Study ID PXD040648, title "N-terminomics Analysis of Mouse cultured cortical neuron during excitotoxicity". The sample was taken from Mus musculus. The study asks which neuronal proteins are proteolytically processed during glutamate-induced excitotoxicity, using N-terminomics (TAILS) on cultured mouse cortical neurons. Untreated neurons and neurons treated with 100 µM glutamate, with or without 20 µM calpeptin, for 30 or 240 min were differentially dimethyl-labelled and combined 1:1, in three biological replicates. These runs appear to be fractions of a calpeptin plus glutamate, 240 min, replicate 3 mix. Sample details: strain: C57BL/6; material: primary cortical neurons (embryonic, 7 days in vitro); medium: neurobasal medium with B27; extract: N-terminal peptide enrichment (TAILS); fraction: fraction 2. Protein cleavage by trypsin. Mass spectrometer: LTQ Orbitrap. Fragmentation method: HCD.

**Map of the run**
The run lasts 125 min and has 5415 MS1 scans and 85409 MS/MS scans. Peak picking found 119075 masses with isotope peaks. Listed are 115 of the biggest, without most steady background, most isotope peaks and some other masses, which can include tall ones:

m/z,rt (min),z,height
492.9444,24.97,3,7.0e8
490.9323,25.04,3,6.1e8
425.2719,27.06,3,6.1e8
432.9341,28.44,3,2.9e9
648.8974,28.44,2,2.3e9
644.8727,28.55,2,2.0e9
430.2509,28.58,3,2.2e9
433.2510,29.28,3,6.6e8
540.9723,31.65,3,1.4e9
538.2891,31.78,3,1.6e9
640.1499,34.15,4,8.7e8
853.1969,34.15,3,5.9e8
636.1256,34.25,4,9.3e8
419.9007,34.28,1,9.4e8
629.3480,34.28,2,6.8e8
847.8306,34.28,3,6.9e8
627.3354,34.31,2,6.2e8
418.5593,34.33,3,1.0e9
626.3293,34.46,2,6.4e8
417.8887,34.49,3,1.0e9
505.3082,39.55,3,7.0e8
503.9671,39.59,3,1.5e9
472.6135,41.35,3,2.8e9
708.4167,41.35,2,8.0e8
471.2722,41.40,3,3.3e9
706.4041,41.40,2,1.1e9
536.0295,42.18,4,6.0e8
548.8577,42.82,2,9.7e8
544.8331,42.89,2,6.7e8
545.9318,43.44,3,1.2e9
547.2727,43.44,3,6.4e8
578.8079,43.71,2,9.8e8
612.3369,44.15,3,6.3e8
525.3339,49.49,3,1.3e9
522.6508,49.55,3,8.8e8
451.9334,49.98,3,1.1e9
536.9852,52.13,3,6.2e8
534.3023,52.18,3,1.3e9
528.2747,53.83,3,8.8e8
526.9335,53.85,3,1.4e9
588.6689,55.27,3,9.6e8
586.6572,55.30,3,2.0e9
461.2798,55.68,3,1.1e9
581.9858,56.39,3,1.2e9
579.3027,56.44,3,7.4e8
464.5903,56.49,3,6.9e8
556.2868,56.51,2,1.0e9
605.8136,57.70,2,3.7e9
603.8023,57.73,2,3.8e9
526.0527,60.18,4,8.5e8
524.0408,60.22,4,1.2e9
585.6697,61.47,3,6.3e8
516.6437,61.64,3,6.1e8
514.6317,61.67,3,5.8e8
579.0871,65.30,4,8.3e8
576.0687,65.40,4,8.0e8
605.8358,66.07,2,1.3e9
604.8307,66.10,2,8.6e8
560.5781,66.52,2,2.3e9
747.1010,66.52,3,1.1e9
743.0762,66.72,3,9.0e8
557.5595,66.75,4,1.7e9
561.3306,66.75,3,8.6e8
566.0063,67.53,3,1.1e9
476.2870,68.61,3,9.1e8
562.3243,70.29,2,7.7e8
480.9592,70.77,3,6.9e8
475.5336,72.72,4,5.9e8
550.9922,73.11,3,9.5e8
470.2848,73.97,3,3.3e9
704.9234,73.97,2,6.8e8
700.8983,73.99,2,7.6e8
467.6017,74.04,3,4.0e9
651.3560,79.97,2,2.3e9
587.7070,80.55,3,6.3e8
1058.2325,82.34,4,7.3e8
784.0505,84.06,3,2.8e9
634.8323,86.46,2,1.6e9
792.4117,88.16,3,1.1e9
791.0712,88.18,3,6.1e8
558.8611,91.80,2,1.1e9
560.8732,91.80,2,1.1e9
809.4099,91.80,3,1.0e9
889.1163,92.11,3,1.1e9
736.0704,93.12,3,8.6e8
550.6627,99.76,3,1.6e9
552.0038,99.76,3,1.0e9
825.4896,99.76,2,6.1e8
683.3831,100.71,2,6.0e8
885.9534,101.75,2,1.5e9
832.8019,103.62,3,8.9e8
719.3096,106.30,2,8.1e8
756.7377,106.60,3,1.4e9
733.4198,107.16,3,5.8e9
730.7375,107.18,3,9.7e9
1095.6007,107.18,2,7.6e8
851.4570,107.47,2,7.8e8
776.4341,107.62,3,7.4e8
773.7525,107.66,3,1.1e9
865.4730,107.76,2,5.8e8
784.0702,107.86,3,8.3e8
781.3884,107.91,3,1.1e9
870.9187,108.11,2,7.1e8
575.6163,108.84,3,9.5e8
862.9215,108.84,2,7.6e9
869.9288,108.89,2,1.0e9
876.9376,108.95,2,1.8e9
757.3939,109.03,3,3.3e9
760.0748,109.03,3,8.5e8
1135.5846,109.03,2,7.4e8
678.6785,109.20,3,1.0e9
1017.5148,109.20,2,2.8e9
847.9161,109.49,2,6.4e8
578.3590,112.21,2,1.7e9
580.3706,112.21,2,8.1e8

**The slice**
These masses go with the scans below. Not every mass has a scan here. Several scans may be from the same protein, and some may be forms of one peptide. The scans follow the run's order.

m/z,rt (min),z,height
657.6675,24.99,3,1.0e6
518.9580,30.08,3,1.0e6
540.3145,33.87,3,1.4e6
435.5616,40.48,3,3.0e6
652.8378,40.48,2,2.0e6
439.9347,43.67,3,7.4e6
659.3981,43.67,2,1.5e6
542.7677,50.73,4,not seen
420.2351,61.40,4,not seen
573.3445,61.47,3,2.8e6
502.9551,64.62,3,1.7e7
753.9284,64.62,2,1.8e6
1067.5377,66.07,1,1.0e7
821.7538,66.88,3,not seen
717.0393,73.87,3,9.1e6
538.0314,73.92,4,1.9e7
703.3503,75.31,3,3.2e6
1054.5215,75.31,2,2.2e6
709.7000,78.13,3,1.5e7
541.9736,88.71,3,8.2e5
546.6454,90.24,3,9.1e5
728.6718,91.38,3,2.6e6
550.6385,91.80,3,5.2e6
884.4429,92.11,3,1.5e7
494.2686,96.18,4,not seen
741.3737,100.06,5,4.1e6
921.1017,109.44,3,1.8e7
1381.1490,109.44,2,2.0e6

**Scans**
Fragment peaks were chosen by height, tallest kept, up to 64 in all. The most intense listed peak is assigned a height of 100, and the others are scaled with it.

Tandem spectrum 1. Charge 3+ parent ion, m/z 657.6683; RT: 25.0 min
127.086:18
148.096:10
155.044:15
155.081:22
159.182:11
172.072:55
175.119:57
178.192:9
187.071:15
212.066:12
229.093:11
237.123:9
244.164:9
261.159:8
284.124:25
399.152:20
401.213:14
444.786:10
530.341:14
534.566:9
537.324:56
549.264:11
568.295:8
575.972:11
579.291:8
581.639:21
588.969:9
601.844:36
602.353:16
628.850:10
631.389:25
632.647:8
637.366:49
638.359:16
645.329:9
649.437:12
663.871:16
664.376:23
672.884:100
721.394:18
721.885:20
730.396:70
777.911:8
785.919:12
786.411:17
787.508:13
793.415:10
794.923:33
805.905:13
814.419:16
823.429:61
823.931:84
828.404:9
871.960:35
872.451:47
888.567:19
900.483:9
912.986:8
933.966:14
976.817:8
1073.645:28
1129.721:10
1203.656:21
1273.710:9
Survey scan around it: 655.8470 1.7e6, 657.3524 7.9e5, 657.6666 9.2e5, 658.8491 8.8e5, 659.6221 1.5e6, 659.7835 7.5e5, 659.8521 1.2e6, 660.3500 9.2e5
Annotation: 175.119 -> y1, 530.341 -> y5, 631.389 -> y6, 787.508 -> y7, 888.567 -> y8, 444.786 -> y8^2+, 1073.645 -> y10, 537.324 -> y10^2+, 601.844 -> y11^2+, 1273.710 -> y12, 637.366 -> y12^2+, 672.884 -> y13^2+, 730.396 -> y14^2+, 794.923 -> y15^2+, 823.429 -> y16^2+, 871.960 -> y17^2+, 581.639 -> y17^3+, 172.072 -> b2, 229.093 -> b3, 628.850 -> y12-NH3^2+, 663.871 -> y13-H2O^2+, 664.376 -> y13-NH3^2+, 721.394 -> y14-H2O^2+, 721.885 -> y14-NH3^2+, 785.919 -> y15-H2O^2+, 786.411 -> y15-NH3^2+, 814.419 -> y16-H2O^2+, 155.044 -> b2-NH3, 212.066 -> b3-NH3, 127.086 -> int(GP-CO), 155.081 -> int(GP), 187.071 -> int(GE), 284.124 -> int(PGE), 399.152 -> int(PGED), 823.931 -> y16^2+ isotope
Possible identities:
1. NGGPGEDAAEGQTK[+28.0313]TAAGK[+28.0313]R - 0.90

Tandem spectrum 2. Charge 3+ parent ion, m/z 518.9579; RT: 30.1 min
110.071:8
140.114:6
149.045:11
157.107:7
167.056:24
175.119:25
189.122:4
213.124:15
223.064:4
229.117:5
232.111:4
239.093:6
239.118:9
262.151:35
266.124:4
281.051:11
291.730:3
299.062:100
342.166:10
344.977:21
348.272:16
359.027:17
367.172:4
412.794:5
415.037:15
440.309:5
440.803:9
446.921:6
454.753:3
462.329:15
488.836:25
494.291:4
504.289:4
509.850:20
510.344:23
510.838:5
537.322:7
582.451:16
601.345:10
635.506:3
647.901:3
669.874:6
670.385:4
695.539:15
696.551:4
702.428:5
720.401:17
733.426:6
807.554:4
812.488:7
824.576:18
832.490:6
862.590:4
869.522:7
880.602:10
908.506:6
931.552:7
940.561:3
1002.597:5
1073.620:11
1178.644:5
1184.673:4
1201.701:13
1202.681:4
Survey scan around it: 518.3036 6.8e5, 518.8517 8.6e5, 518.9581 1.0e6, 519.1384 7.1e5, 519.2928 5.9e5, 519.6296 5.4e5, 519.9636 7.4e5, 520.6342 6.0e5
Annotation: 175.119 -> y1, 262.151 -> y2, 733.426 -> y6, 832.490 -> y7, 931.552 -> y8, 1002.597 -> y9, 1073.620 -> y10, 537.322 -> y10^2+, 1201.701 -> y11, 601.345 -> y11^2+, 669.874 -> y12^2+, 446.921 -> y12^3+, 720.401 -> y13^2+, 157.107 -> y1-H2O, 1184.673 -> y11-NH3, 189.122 -> a2, 367.172 -> int(THQ), 110.071 -> imm H
Possible identities:
1. [+28.0313]-STHQAAVVSK[+28.0313]IDSR - 0.90

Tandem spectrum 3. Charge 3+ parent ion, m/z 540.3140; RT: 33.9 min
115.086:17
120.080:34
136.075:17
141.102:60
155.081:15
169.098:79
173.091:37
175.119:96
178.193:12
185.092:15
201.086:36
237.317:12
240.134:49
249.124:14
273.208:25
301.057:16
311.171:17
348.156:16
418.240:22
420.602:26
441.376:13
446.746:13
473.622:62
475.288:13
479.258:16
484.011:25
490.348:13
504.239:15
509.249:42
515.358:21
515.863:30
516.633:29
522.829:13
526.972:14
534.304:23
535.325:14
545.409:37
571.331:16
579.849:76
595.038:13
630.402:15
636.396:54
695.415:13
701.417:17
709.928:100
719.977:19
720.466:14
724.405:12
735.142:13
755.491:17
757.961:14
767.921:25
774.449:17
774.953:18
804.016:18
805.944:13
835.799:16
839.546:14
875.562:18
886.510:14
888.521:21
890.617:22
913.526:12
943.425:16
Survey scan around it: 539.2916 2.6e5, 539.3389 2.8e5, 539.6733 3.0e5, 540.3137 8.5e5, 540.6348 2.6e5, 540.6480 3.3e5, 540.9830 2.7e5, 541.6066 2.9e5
Annotation: 175.119 -> y1, 418.240 -> y4, 888.521 -> y8, 522.829 -> y9^2+, 579.849 -> y10^2+, 636.396 -> y11^2+, 709.928 -> y12^2+, 473.622 -> y12^3+, 774.449 -> y13^2+, 516.633 -> y13^3+, 201.086 -> b2, 348.156 -> b3, 571.331 -> y10-NH3^2+, 701.417 -> y12-NH3^2+, 173.091 -> a2, 534.304 -> precursor-H2O^3+, 120.080 -> imm F, 774.953 -> y13^2+ isotope
Possible identities:
1. AEFLNK[+28.0313]SVQK[+28.0313]SGVR - 0.90

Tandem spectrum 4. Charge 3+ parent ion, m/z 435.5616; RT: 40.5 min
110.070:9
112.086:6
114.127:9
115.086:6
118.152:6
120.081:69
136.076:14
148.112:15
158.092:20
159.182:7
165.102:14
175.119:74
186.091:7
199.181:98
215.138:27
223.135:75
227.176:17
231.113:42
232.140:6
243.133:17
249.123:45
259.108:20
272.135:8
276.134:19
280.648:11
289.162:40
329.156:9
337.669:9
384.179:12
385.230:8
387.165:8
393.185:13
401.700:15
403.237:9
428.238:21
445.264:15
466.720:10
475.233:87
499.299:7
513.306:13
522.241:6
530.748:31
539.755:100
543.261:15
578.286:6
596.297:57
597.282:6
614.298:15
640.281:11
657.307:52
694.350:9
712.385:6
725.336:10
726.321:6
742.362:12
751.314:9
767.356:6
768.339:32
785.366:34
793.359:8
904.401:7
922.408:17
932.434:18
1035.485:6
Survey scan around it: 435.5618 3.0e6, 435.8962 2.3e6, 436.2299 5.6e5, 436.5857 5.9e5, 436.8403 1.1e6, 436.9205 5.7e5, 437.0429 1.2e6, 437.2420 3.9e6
Annotation: 175.119 -> y1, 232.140 -> y2, 289.162 -> y3, 445.264 -> y4, 223.135 -> y4^2+, 280.648 -> y5^2+, 337.669 -> y6^2+, 401.700 -> y7^2+, 475.233 -> y8^2+, 539.755 -> y9^2+, 596.297 -> y10^2+, 227.176 -> b2, 158.092 -> y1-NH3, 272.135 -> y3-NH3, 428.238 -> y4-NH3, 543.261 -> y5-NH3, 657.307 -> y6-NH3, 329.156 -> y6-NH3^2+, 785.366 -> y7-NH3, 393.185 -> y7-NH3^2+, 932.434 -> y8-NH3, 466.720 -> y8-NH3^2+, 530.748 -> y9-H2O^2+, 199.181 -> a2, 215.138 -> int(LE-CO), 243.133 -> int(LE), 276.134 -> int(FQ), 112.086 -> imm R-NH3, 120.081 -> imm F
Possible identities:
1. LLEFQNDRGGR - 0.99

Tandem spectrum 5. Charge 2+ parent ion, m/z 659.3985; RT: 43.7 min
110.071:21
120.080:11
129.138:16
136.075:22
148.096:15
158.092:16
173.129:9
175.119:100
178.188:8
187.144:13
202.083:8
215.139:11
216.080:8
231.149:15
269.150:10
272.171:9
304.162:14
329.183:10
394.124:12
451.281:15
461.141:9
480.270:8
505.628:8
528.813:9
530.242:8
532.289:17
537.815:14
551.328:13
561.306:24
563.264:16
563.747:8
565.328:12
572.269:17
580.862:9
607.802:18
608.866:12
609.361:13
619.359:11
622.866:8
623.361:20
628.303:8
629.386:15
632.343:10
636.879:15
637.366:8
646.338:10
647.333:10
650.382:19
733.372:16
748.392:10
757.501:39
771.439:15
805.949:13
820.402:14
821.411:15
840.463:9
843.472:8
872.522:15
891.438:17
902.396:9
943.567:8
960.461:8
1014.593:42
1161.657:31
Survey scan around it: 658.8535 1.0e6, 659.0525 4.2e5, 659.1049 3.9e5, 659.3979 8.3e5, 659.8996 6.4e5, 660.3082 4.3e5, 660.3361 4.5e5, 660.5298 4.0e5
Annotation: 175.119 -> y1, 304.162 -> y2, 757.501 -> y6, 872.522 -> y7, 943.567 -> y8, 1014.593 -> y9, 1161.657 -> y10, 561.306 -> b5, 632.343 -> b6, 451.281 -> b8^2+, 158.092 -> y1-NH3, 129.138 -> a1, 650.382 -> precursor-H2O^2+, 120.080 -> imm F
Possible identities:
1. [+28.0313]-KFAADAIK[+28.0313]LER - 0.85

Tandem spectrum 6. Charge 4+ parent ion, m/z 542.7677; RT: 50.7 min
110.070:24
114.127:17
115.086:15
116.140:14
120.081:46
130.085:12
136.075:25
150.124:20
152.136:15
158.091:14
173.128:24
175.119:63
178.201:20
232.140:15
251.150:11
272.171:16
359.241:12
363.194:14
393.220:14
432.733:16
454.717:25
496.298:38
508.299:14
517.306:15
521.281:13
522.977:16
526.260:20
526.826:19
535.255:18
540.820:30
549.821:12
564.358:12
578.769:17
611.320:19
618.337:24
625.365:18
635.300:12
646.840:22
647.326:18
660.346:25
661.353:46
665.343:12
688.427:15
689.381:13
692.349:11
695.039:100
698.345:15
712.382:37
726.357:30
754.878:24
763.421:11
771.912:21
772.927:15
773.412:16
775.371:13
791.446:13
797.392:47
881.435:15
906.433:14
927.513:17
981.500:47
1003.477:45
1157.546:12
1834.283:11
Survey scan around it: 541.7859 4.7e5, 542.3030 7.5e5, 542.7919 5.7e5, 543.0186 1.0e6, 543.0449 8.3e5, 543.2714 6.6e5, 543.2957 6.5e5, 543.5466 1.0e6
Annotation: 175.119 -> y1, 359.241 -> y3, 496.298 -> y4, 611.320 -> y5, 726.357 -> y6, 797.392 -> y7, 535.255 -> y10^2+, 578.769 -> y11^2+, 393.220 -> b3, 521.281 -> b4, 665.343 -> b6, 158.091 -> y1-NH3, 454.717 -> y8-NH3^2+, 647.326 -> b6-H2O, 881.435 -> b8-H2O, 115.086 -> a1, 110.070 -> imm H, 120.081 -> imm F
Possible identities:
1. [+28.0313]-NLHQSGFSLSGSQADDHIAR - 0.90

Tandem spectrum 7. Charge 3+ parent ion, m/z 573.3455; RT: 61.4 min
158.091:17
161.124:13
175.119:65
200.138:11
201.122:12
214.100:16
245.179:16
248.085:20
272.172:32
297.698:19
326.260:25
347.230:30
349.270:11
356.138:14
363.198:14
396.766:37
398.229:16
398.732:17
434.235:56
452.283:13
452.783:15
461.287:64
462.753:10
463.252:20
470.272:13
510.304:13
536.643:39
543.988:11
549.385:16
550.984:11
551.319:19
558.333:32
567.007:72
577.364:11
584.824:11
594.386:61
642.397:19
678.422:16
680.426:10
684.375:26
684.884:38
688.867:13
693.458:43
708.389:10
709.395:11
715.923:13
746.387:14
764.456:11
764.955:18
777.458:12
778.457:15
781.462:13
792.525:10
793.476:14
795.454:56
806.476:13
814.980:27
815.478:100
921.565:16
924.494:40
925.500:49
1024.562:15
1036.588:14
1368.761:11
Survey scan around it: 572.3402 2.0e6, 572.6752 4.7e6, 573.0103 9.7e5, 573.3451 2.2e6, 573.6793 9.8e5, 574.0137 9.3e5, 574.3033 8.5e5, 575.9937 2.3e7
Annotation: 175.119 -> y1, 363.198 -> y3, 434.235 -> y4, 594.386 -> y5, 297.698 -> y5^2+, 693.458 -> y6, 347.230 -> y6^2+, 792.525 -> y7, 396.766 -> y7^2+, 921.565 -> y8, 461.287 -> y8^2+, 1036.588 -> y9, 684.375 -> y12^2+, 764.456 -> y13^2+, 814.980 -> y14^2+, 678.422 -> b12^2+, 158.091 -> y1-NH3, 577.364 -> y5-NH3, 452.283 -> y8-H2O^2+, 764.955 -> y13^2+ isotope
Possible identities:
1. [+32.0564]-GTK[+32.0564]SLMDEVVK[+32.0564]ATSR - 0.90

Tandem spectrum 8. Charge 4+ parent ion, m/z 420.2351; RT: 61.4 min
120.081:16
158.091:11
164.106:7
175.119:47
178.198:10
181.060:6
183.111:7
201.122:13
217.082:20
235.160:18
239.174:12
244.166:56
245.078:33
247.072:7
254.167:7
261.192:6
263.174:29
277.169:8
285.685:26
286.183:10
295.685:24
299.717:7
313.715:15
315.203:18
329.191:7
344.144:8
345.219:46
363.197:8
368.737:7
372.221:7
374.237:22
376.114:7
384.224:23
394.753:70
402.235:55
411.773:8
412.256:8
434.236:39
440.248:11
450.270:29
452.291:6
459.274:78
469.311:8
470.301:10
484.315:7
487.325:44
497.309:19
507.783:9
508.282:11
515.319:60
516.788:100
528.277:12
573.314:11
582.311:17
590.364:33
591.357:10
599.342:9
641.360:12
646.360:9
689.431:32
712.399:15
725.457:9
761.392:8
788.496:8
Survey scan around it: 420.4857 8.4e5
Relative to scan 7, the neutral mass is about 40.10 Da lighter. Shared peaks include that scan's y1, y3 and y4.
Annotation: 175.119 -> y1, 363.197 -> y3, 434.236 -> y4, 590.364 -> y5, 295.685 -> y5^2+, 689.431 -> y6, 345.219 -> y6^2+, 788.496 -> y7, 394.753 -> y7^2+, 459.274 -> y8^2+, 516.788 -> y9^2+, 582.311 -> y10^2+, 315.203 -> b3, 402.235 -> b4, 515.319 -> b5, 646.360 -> b6, 761.392 -> b7, 158.091 -> y1-NH3, 450.270 -> y8-H2O^2+, 507.783 -> y9-H2O^2+, 384.224 -> b4-H2O, 497.309 -> b5-H2O, 374.237 -> a4, 487.325 -> a5, 201.122 -> int(SL), 217.082 -> int(DE-CO), 244.166 -> int(K[+28.0313]S), 245.078 -> int(DE), 247.072 -> int(MD), 344.144 -> int(DEV), 484.315 -> int(EVVK[+28.0313]), 508.282 -> y9-H2O^2+ isotope
Possible identities:
1. GTK[+28.0313]SLMDEVVK[+28.0313]ATSR - 0.85

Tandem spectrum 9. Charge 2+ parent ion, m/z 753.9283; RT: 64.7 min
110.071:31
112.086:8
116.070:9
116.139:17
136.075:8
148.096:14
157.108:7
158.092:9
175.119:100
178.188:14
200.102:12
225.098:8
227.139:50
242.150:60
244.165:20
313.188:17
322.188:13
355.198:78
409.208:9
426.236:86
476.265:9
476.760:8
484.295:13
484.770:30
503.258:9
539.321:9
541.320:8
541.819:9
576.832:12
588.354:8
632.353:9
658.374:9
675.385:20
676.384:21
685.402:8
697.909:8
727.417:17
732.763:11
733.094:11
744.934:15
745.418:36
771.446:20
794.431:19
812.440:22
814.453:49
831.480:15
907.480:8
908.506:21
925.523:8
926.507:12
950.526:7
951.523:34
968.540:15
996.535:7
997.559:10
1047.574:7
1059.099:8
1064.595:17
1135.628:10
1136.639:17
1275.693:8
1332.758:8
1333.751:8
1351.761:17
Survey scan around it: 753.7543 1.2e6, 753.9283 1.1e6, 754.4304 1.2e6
Annotation: 175.119 -> y1, 831.480 -> y8, 968.540 -> y9, 484.770 -> y9^2+, 541.320 -> y10^2+, 576.832 -> y11^2+, 227.139 -> b2, 355.198 -> b3, 426.236 -> b4, 539.321 -> b5, 676.384 -> b6, 907.480 -> b9, 1332.758 -> b13, 157.108 -> y1-H2O, 158.092 -> y1-NH3, 484.295 -> y4-NH3, 727.417 -> y7-NH3, 814.453 -> y8-NH3, 950.526 -> y9-H2O, 951.523 -> y9-NH3, 476.265 -> y9-NH3^2+, 1064.595 -> y10-NH3, 1135.628 -> y11-NH3, 632.353 -> y12-NH3^2+, 409.208 -> b4-NH3, 658.374 -> b6-H2O, 744.934 -> precursor-H2O^2+, 745.418 -> precursor-NH3^2+, 200.102 -> int(QA), 225.098 -> int(HS), 242.150 -> int(LQ), 313.188 -> int(LQA), 322.188 -> int(ALH), 110.071 -> imm H, 112.086 -> imm R-NH3, 541.819 -> y10^2+ isotope, 1333.751 -> b13 isotope
Possible identities:
1. [+42.0106]-ALQALHSSGVGLRR - 0.99

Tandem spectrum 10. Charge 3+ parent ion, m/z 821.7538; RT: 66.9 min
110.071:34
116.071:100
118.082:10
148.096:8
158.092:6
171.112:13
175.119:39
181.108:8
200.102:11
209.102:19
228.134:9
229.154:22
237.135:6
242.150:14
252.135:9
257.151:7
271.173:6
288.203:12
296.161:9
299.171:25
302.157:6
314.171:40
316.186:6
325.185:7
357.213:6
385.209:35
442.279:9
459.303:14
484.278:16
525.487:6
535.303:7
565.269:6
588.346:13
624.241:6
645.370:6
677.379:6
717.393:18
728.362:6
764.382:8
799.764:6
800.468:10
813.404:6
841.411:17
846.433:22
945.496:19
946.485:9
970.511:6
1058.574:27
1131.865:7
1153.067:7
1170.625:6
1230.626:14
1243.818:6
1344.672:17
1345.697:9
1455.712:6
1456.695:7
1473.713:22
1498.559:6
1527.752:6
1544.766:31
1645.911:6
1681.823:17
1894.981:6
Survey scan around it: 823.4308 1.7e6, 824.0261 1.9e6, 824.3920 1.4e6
Annotation: 175.119 -> y1, 459.303 -> y3, 588.346 -> y4, 717.393 -> y5, 846.433 -> y6, 945.496 -> y7, 1058.574 -> y8, 1230.626 -> y10, 1344.672 -> y11, 1473.713 -> y12, 1544.766 -> y13, 1681.823 -> y14, 841.411 -> y14^2+, 257.151 -> b2, 314.171 -> b3, 385.209 -> b4, 484.278 -> b5, 158.092 -> y1-NH3, 442.279 -> y3-NH3, 1455.712 -> y12-H2O, 1456.695 -> y12-NH3, 728.362 -> y12-H2O^2+, 1527.752 -> y13-NH3, 764.382 -> y13-NH3^2+, 296.161 -> b3-H2O, 116.071 -> a1, 229.154 -> a2, 357.213 -> a4, 171.112 -> int(LG), 181.108 -> int(HA-CO), 200.102 -> int(AQ), 209.102 -> int(HA), 228.134 -> int(QV), 237.135 -> int(VH), 242.150 -> int(LGA), 299.171 -> int(VAQ), 110.071 -> imm H
Possible identities:
1. [+28.0313]-DLGAVAQVHAENGDIVEEEQK[+28.0313]R - 0.90

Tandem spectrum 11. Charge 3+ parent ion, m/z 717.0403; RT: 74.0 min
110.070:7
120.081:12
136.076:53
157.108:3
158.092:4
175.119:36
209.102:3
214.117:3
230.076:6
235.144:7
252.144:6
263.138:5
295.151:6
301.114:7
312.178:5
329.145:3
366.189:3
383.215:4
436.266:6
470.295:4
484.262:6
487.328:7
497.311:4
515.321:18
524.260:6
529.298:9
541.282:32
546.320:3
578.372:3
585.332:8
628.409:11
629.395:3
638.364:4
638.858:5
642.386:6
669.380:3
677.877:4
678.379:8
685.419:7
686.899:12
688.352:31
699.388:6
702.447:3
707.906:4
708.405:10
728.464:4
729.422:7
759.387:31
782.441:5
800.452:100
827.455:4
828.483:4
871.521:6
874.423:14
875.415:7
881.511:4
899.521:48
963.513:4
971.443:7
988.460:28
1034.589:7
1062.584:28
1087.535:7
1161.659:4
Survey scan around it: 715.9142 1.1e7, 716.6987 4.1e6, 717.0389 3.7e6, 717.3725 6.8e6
Annotation: 175.119 -> y1, 312.178 -> y2, 383.215 -> y3, 484.262 -> y4, 541.282 -> y5, 688.352 -> y6, 759.387 -> y7, 874.423 -> y8, 988.460 -> y9, 1087.535 -> y10, 515.321 -> b5, 628.409 -> b6, 685.419 -> b7, 800.452 -> b8, 899.521 -> b9, 1062.584 -> b10, 1161.659 -> b11, 157.108 -> y1-H2O, 158.092 -> y1-NH3, 295.151 -> y2-NH3, 366.189 -> y3-NH3, 524.260 -> y5-NH3, 971.443 -> y9-NH3, 497.311 -> b5-H2O, 782.441 -> b8-H2O, 881.511 -> b9-H2O, 487.328 -> a5, 871.521 -> a9, 1034.589 -> a10, 209.102 -> int(AH), 214.117 -> int(VN), 230.076 -> int(ND), 235.144 -> int(VY-CO), 263.138 -> int(VY), 301.114 -> int(NDA), 329.145 -> int(VND), 110.070 -> imm H, 120.081 -> imm F, 136.076 -> imm Y
Possible identities:
1. ASLSK[+28.0313]LGDVYVNDAFGTAHR - 0.85

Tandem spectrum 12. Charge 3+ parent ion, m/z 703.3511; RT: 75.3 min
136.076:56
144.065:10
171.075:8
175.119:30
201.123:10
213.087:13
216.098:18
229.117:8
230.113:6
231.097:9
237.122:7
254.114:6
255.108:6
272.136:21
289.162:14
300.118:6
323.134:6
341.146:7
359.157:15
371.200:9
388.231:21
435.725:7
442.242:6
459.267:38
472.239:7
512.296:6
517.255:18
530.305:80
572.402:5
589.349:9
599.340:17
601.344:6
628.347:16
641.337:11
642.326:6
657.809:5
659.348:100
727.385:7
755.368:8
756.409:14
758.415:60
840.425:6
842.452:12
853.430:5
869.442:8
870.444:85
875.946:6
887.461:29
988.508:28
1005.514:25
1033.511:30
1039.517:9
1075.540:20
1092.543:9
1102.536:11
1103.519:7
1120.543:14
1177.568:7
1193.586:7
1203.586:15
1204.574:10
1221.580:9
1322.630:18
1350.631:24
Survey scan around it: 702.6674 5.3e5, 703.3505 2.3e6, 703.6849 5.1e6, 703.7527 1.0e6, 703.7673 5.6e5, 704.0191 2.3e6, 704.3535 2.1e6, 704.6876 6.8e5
Annotation: 175.119 -> y1, 289.162 -> y2, 388.231 -> y3, 459.267 -> y4, 530.305 -> y5, 659.348 -> y6, 758.415 -> y7, 887.461 -> y8, 988.508 -> y9, 1075.540 -> y10, 144.065 -> b1, 231.097 -> b2, 359.157 -> b3, 472.239 -> b4, 628.347 -> b5, 756.409 -> b6, 870.444 -> b7, 435.725 -> b7^2+, 1033.511 -> b8, 517.255 -> b8^2+, 1120.543 -> b9, 1221.580 -> b10, 1350.631 -> b11, 272.136 -> y2-NH3, 371.200 -> y3-NH3, 442.242 -> y4-NH3, 641.337 -> y6-H2O, 642.326 -> y6-NH3, 869.442 -> y8-H2O, 213.087 -> b2-H2O, 341.146 -> b3-H2O, 1102.536 -> b9-H2O, 1103.519 -> b9-NH3, 1203.586 -> b10-H2O, 842.452 -> a7, 1005.514 -> a8, 1092.543 -> a9, 1193.586 -> a10, 1322.630 -> a11, 201.123 -> int(EV-CO), 216.098 -> int(SQ), 229.117 -> int(EV), 512.296 -> int(IRQN), 136.076 -> imm Y
Possible identities:
1. [+42.0106]-TSQIRQNYSTEVEAAVNR - 0.99

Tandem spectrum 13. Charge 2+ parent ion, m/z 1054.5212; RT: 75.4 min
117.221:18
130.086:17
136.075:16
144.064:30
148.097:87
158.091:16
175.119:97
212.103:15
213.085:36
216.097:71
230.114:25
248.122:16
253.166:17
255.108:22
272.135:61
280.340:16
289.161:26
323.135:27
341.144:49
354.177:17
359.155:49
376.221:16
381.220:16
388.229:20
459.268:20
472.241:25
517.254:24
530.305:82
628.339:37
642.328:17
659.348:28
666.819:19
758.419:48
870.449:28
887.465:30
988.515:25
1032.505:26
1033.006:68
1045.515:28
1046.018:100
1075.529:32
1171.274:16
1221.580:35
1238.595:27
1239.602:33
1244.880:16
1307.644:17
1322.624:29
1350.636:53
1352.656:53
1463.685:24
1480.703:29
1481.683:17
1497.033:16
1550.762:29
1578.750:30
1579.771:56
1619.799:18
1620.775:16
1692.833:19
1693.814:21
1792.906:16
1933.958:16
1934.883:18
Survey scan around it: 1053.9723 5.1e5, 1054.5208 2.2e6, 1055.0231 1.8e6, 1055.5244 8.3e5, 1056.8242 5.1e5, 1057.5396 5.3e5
Same neutral mass as scan 12, at another charge and at about the same time. Shared peaks include that scan's y3, y4, y5, y6, y7, y8, y9 and y10.
Annotation: 175.119 -> y1, 289.161 -> y2, 388.229 -> y3, 459.268 -> y4, 530.305 -> y5, 659.348 -> y6, 758.419 -> y7, 887.465 -> y8, 988.515 -> y9, 1075.529 -> y10, 1238.595 -> y11, 1352.656 -> y12, 1480.703 -> y13, 144.064 -> b1, 359.155 -> b3, 472.241 -> b4, 628.339 -> b5, 870.449 -> b7, 1221.580 -> b10, 1350.636 -> b11, 1578.750 -> b13, 1933.958 -> b17, 158.091 -> y1-NH3, 272.135 -> y2-NH3, 642.328 -> y6-NH3, 1463.685 -> y13-NH3, 1619.799 -> y14-NH3, 213.085 -> b2-H2O, 341.144 -> b3-H2O, 666.819 -> b11-H2O^2+, 1045.515 -> precursor-H2O^2+, 1046.018 -> precursor-NH3^2+, 216.097 -> int(SQ), 136.075 -> imm Y, 1239.602 -> y11 isotope
Possible identities:
1. [+42.0106]-TSQIRQNYSTEVEAAVNR - 0.99

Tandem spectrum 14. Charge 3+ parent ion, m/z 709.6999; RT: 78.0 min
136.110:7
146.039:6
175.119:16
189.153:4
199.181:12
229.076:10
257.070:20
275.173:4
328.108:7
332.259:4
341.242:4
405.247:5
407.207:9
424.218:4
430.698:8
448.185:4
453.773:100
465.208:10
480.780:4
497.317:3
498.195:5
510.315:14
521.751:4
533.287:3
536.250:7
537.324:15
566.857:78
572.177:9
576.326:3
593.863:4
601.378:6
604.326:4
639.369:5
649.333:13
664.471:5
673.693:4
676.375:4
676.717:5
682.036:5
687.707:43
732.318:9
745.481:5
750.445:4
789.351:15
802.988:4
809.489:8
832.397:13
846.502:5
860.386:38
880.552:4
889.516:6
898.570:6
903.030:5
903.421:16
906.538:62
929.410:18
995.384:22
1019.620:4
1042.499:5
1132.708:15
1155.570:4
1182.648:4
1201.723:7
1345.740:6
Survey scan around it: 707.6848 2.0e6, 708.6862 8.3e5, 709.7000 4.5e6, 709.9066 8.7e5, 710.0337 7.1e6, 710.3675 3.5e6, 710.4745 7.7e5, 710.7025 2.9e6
Annotation: -
Possible identities: unidentified

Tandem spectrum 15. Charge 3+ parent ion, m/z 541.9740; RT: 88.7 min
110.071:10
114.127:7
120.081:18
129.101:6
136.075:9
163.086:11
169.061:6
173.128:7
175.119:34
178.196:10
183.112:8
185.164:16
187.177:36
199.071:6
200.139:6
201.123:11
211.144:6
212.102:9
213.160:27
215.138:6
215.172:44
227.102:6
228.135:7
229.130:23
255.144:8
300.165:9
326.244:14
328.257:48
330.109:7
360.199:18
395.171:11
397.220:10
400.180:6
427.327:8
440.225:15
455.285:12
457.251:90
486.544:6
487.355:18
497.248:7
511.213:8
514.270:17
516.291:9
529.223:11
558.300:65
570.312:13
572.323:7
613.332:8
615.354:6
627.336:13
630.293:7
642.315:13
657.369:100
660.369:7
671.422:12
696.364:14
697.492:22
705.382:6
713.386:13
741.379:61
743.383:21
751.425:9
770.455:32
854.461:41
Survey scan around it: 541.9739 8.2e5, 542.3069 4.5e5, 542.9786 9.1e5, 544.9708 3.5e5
Annotation: -
Possible identities: no reliable match

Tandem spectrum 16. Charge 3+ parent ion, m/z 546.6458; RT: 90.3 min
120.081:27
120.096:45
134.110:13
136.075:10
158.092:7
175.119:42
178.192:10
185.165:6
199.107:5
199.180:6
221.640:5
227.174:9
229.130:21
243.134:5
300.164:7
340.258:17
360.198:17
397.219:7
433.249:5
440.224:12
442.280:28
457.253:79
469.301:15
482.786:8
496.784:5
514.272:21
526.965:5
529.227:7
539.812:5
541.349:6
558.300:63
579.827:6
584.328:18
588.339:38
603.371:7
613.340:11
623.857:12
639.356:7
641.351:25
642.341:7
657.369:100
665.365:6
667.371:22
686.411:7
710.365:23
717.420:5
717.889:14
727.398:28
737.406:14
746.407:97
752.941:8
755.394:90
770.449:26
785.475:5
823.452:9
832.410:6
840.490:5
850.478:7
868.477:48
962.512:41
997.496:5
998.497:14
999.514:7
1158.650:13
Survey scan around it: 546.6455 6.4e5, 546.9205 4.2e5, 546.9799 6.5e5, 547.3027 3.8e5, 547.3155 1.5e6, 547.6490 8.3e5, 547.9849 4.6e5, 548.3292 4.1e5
Annotation: 175.119 -> y1, 360.198 -> y4, 457.253 -> y5, 229.130 -> y5^2+, 558.300 -> y6, 657.369 -> y7, 770.449 -> y8, 227.174 -> b2, 340.258 -> b3, 469.301 -> b4, 584.328 -> b5, 641.351 -> b6, 755.394 -> b7, 868.477 -> b8, 158.092 -> y1-NH3, 440.224 -> y5-NH3, 639.356 -> y7-H2O, 199.180 -> a2, 727.398 -> a7, 199.107 -> int(TP), 243.134 -> int(LE)
Possible identities:
1. [+28.0313]-VVLEDGNLLVTPGAGR - 0.90

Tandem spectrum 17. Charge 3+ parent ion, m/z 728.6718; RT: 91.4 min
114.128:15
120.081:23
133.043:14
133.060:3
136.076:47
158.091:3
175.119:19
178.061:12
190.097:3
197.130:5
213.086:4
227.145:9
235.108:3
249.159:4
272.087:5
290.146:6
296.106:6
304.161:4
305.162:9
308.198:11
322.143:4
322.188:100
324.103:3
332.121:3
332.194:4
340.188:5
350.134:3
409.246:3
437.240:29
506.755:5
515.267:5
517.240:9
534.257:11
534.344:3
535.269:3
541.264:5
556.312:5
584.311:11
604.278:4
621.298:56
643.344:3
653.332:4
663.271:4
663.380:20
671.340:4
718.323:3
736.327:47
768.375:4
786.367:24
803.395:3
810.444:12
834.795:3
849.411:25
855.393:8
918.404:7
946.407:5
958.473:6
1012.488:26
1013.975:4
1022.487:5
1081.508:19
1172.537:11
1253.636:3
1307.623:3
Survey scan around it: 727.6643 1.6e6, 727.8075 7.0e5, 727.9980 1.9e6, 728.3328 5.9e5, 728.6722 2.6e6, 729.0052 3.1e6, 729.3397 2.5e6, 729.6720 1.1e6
Annotation: 175.119 -> y1, 322.188 -> y2, 621.298 -> y5, 736.327 -> y6, 849.411 -> y7, 227.145 -> b2, 663.380 -> b6, 332.194 -> b6^2+, 810.444 -> b7, 506.755 -> b9^2+, 1172.537 -> b10, 158.091 -> y1-NH3, 305.162 -> y2-NH3, 517.240 -> y4-NH3, 604.278 -> y5-NH3, 718.323 -> y6-H2O, 213.086 -> int(PD), 235.108 -> int(FS), 296.106 -> int(C[+57.0215]Y-CO), 308.198 -> int(PPL), 324.103 -> int(C[+57.0215]Y), 340.188 -> int(PLE), 350.134 -> int(FSD), 437.240 -> int(PPLE), 584.311 -> int(PPLEF), 671.340 -> int(PPLEFS), 120.081 -> imm F, 133.043 -> imm C(cam), 136.076 -> imm Y
Possible identities:
1. [+32.0564]-GHPPLEFSDC[+57.0215]YLDSPDFR - 0.90

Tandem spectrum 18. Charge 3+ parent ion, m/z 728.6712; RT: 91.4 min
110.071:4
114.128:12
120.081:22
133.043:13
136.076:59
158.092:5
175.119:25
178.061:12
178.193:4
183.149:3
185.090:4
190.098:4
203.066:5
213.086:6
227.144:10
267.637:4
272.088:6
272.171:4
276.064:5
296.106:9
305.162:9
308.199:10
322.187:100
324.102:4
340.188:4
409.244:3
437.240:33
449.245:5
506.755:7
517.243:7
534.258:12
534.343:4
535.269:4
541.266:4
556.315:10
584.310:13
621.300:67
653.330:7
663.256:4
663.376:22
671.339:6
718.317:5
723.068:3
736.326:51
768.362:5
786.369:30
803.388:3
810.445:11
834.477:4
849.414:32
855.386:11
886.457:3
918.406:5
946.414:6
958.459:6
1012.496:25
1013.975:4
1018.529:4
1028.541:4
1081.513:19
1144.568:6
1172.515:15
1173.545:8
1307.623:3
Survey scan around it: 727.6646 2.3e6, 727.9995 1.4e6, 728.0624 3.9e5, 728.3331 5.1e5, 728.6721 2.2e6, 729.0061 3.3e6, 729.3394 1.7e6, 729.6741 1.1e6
Same precursor as scan 17 and at about the same time. Recurring here: that scan's b6, b7, b9^2+, y1, y2, y5, y6 and y7.
Annotation: 175.119 -> y1, 322.187 -> y2, 267.637 -> y4^2+, 621.300 -> y5, 736.326 -> y6, 849.414 -> y7, 227.144 -> b2, 663.376 -> b6, 810.445 -> b7, 449.245 -> b8^2+, 1012.496 -> b9, 506.755 -> b9^2+, 158.092 -> y1-NH3, 305.162 -> y2-NH3, 517.243 -> y4-NH3, 718.317 -> y6-H2O, 185.090 -> int(SP), 203.066 -> int(SD), 213.086 -> int(PD), 276.064 -> int(DC[+57.0215]), 296.106 -> int(C[+57.0215]Y-CO), 308.199 -> int(PPL), 324.102 -> int(C[+57.0215]Y), 340.188 -> int(PLE), 437.240 -> int(PPLE), 584.310 -> int(PPLEF), 671.339 -> int(PPLEFS), 110.071 -> imm H, 120.081 -> imm F, 133.043 -> imm C(cam), 136.076 -> imm Y
Possible identities:
1. [+32.0564]-GHPPLEFSDC[+57.0215]YLDSPDFR - 0.90

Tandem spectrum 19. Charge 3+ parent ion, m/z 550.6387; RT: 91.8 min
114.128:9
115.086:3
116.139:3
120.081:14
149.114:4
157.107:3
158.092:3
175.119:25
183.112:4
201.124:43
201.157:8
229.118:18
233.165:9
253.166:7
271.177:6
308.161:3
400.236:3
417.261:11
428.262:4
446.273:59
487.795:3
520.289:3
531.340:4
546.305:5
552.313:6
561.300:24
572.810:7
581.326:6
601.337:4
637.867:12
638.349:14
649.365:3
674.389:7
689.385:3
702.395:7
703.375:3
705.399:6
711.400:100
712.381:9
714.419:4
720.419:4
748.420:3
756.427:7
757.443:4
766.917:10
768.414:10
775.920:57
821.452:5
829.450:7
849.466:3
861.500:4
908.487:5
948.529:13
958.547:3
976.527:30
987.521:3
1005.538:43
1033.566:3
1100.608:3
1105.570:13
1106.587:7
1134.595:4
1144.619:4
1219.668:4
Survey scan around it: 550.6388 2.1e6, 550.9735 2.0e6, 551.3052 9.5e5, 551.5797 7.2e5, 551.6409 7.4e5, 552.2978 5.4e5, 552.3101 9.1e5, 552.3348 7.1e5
Annotation: 175.119 -> y1, 446.273 -> y4, 561.300 -> y5, 674.389 -> y6, 821.452 -> y7, 908.487 -> y8, 1005.538 -> y9, 581.326 -> y10^2+, 637.867 -> y11^2+, 711.400 -> y12^2+, 775.920 -> y13^2+, 229.118 -> b2, 829.450 -> b7, 976.527 -> b8, 157.107 -> y1-H2O, 158.092 -> y1-NH3, 271.177 -> y2-NH3, 428.262 -> y4-H2O, 987.521 -> y9-H2O, 1144.619 -> y10-NH3, 572.810 -> y10-NH3^2+, 702.395 -> y12-H2O^2+, 766.917 -> y13-H2O^2+, 201.124 -> a2, 948.529 -> a8, 417.261 -> int(FLR), 546.305 -> int(EFLR), 120.081 -> imm F
Possible identities:
1. VEFLRPSFIDGTIR - 0.99

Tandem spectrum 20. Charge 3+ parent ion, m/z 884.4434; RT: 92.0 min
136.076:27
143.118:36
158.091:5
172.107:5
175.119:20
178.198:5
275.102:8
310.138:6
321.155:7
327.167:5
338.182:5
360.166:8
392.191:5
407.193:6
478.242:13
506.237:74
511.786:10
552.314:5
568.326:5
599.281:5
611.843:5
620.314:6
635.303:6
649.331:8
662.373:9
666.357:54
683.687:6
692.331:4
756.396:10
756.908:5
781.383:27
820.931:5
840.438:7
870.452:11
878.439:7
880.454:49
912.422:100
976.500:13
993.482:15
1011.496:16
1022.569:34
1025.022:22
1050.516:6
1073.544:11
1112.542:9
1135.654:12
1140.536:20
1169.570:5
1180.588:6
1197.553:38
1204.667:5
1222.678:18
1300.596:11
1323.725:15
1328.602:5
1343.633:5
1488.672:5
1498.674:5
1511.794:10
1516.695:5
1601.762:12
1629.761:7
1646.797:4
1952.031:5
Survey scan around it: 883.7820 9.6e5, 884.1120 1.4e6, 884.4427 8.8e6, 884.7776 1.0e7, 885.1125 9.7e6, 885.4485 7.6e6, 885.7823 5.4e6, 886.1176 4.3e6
Annotation: -
Possible identities: not identified

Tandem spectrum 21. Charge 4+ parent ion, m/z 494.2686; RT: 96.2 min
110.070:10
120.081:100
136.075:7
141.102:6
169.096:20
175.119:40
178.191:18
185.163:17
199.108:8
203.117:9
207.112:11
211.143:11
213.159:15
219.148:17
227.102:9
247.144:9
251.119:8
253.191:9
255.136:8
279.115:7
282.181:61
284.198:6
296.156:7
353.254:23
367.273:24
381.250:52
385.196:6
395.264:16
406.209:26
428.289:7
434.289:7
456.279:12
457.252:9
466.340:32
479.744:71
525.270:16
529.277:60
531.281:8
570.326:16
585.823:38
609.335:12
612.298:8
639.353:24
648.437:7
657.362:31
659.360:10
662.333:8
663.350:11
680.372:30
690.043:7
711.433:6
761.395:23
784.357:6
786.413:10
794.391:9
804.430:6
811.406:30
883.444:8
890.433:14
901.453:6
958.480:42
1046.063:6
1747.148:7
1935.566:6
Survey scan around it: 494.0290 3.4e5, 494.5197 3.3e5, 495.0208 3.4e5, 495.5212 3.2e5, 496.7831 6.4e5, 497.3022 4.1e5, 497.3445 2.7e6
Annotation: 175.119 -> y1, 609.335 -> y4, 680.372 -> y5, 811.406 -> y6, 406.209 -> y6^2+, 958.480 -> y7, 479.744 -> y7^2+, 529.277 -> y8^2+, 585.823 -> y9^2+, 659.360 -> y10^2+, 456.279 -> b4, 570.326 -> b5, 657.362 -> b6, 804.430 -> b7, 663.350 -> y5-NH3, 794.391 -> y6-NH3, 282.181 -> b2-H2O, 639.353 -> b6-H2O, 786.413 -> b7-H2O, 428.289 -> a4, 185.163 -> int(LV-CO), 213.159 -> int(LV), 219.148 -> int(VF-CO), 247.144 -> int(VF), 251.119 -> int(FM-CO), 279.115 -> int(FM), 120.081 -> imm F, 136.075 -> imm Y
Possible identities:
1. [+28.0313]-DK[+28.0313]GVNSFLVFMAYK[+28.0313]DR - 0.90

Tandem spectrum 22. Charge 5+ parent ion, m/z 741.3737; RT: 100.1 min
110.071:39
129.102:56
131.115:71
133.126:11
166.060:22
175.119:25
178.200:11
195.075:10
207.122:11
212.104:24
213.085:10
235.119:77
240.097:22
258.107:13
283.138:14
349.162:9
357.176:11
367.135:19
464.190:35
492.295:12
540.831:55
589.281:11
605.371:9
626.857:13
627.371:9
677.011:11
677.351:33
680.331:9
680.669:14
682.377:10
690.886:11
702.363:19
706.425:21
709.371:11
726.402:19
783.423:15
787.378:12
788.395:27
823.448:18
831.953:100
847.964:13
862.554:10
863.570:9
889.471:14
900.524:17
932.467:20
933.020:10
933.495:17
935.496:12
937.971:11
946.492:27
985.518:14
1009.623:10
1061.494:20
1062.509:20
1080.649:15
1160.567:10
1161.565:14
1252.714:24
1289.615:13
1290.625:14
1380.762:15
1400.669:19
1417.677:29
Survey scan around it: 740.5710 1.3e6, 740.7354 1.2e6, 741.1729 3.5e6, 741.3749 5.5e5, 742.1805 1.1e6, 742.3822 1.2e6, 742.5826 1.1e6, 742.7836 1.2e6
Annotation: 175.119 -> y1, 1380.762 -> y11, 690.886 -> y11^2+, 783.423 -> y13^2+, 831.953 -> y14^2+, 258.107 -> b3, 823.448 -> y14-NH3^2+, 240.097 -> b3-H2O, 110.071 -> imm H
Possible identities:
1. ADANPPATEYHWTTLN[+0.9840]GSLPKGVEAQNRTLFFR - 0.30
2. ADANPPATEYHWTTLNGSLPKGVEAQNRTLFFR at M+1 - 0.25
3. ADAN[+0.9840]PPATEYHWTTLNGSLPKGVEAQNRTLFFR - 0.05
The extra dalton could be deamidation or an isotope peak.

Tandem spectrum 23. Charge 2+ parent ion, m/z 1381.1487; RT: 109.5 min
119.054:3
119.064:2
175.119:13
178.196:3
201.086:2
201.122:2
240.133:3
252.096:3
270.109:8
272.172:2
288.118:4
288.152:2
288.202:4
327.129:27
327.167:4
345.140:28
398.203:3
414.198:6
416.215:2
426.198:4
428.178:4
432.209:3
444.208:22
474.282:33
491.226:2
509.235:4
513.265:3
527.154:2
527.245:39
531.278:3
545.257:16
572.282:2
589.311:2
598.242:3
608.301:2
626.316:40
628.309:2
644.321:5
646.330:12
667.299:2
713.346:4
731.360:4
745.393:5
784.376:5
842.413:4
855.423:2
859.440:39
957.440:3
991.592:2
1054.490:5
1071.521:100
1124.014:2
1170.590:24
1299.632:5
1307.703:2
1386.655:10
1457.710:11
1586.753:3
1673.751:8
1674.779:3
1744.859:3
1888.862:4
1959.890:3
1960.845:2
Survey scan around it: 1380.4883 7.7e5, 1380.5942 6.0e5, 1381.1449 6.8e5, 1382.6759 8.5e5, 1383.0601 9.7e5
Annotation: 175.119 -> y1, 288.202 -> y2, 474.282 -> y3, 589.311 -> y4, 646.330 -> y5, 745.393 -> y6, 859.440 -> y7, 1071.521 -> y9, 1170.590 -> y10, 1299.632 -> y11, 1386.655 -> y12, 1457.710 -> y13, 1586.753 -> y14, 1673.751 -> y15, 1888.862 -> y18, 1959.890 -> y19, 201.086 -> b2, 288.118 -> b3, 345.140 -> b4, 444.208 -> b5, 545.257 -> b6, 644.321 -> b7, 731.360 -> b8, 572.282 -> y4-NH3, 628.309 -> y5-H2O, 842.413 -> y7-NH3, 957.440 -> y8-NH3, 1054.490 -> y9-NH3, 270.109 -> b3-H2O, 327.129 -> b4-H2O, 426.198 -> b5-H2O, 527.245 -> b6-H2O, 626.316 -> b7-H2O, 713.346 -> b8-H2O, 784.376 -> b9-H2O, 855.423 -> b10-H2O, 416.215 -> a5, 201.122 -> int(VT), 288.152 -> int(TVS), 598.242 -> int(PDNVGD)
Possible identities:
1. [+42.0106]-ASSGVTVSAAGSASEASEVPDNVGDWLR - 0.99

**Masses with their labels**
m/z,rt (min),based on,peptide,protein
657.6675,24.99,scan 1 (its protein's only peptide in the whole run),NGGPGEDAAEGQTK[+28.0313]TAAGK[+28.0313]R,Lyar (rests on one peptide)
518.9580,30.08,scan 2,[+28.0313]-STHQAAVVSK[+28.0313]IDSR,Cald1
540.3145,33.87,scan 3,AEFLNK[+28.0313]SVQK[+28.0313]SGVR,Cald1
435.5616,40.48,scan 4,LLEFQNDRGGR,Ftl1
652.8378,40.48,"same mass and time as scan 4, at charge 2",LLEFQNDRGGR,Ftl1
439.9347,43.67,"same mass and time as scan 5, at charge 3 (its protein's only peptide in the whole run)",[+28.0313]-KFAADAIK[+28.0313]LER,Taldo1 (rests on one peptide)
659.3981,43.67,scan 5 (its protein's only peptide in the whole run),[+28.0313]-KFAADAIK[+28.0313]LER,Taldo1 (rests on one peptide)
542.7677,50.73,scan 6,[+28.0313]-NLHQSGFSLSGSQADDHIAR,Dpysl4
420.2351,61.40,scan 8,GTK[+28.0313]SLMDEVVK[+28.0313]ATSR,Pgk1
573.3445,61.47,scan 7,[+32.0564]-GTK[+32.0564]SLMDEVVK[+32.0564]ATSR,Pgk1
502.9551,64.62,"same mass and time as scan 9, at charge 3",[+42.0106]-ALQALHSSGVGLRR,Tamm41
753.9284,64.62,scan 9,[+42.0106]-ALQALHSSGVGLRR,Tamm41
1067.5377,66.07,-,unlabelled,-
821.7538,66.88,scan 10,[+28.0313]-DLGAVAQVHAENGDIVEEEQK[+28.0313]R,Dpysl4
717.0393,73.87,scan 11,ASLSK[+28.0313]LGDVYVNDAFGTAHR,Pgk1 (or a close relative)
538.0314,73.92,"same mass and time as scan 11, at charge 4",ASLSK[+28.0313]LGDVYVNDAFGTAHR,Pgk1 (or a close relative)
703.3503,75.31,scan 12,[+42.0106]-TSQIRQNYSTEVEAAVNR,Ftl1
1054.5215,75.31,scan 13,[+42.0106]-TSQIRQNYSTEVEAAVNR,Ftl1
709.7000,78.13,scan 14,unlabelled,-
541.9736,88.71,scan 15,unlabelled,-
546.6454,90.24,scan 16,[+28.0313]-VVLEDGNLLVTPGAGR,Dpysl4
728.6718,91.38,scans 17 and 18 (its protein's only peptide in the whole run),[+32.0564]-GHPPLEFSDC[+57.0215]YLDSPDFR,Ophn1 (rests on one peptide)
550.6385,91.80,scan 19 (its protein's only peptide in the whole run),VEFLRPSFIDGTIR,Nectin1 (rests on one peptide)
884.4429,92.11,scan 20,unlabelled,-
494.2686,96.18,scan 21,[+28.0313]-DK[+28.0313]GVNSFLVFMAYK[+28.0313]DR,Dpysl4
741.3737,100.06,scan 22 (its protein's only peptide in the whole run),ADANPPATEYHWTTLN[+0.9840]GSLPKGVEAQNRTLFFR (only a guess),"Nectin1, if the peptide is right (rests on one peptide)"
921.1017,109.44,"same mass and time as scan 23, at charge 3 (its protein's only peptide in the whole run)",[+42.0106]-ASSGVTVSAAGSASEASEVPDNVGDWLR,Tomm6 (rests on one peptide)
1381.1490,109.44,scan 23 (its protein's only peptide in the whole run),[+42.0106]-ASSGVTVSAAGSASEASEVPDNVGDWLR,Tomm6 (rests on one peptide)

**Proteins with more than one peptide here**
- Scans 2 and 3: 2 peptides of Caldesmon 1 (Cald1, E9QA15). These scans cover residues 626-653 of its 768 residues.
- Scans 4, 12 and 13: 2 peptides of Ferritin light chain 1 (Ftl1, P29391). These scans cover residues 2-19 and 66-76 of its 183 residues.
- Scans 6, 10, 16 and 21: 4 peptides of Dihydropyrimidinase-related protein 4 (Dpysl4, O35098). These scans cover residues 158-173, 190-211, 452-467 and 533-552 of its 572 residues.
- Scans 7, 8 and 11: 2 peptides of Phosphoglycerate kinase 1 (Pgk1, P09411). These scans cover residues 152-171 and 351-365 of its 417 residues. 1 of the peptides could also come from a close relative.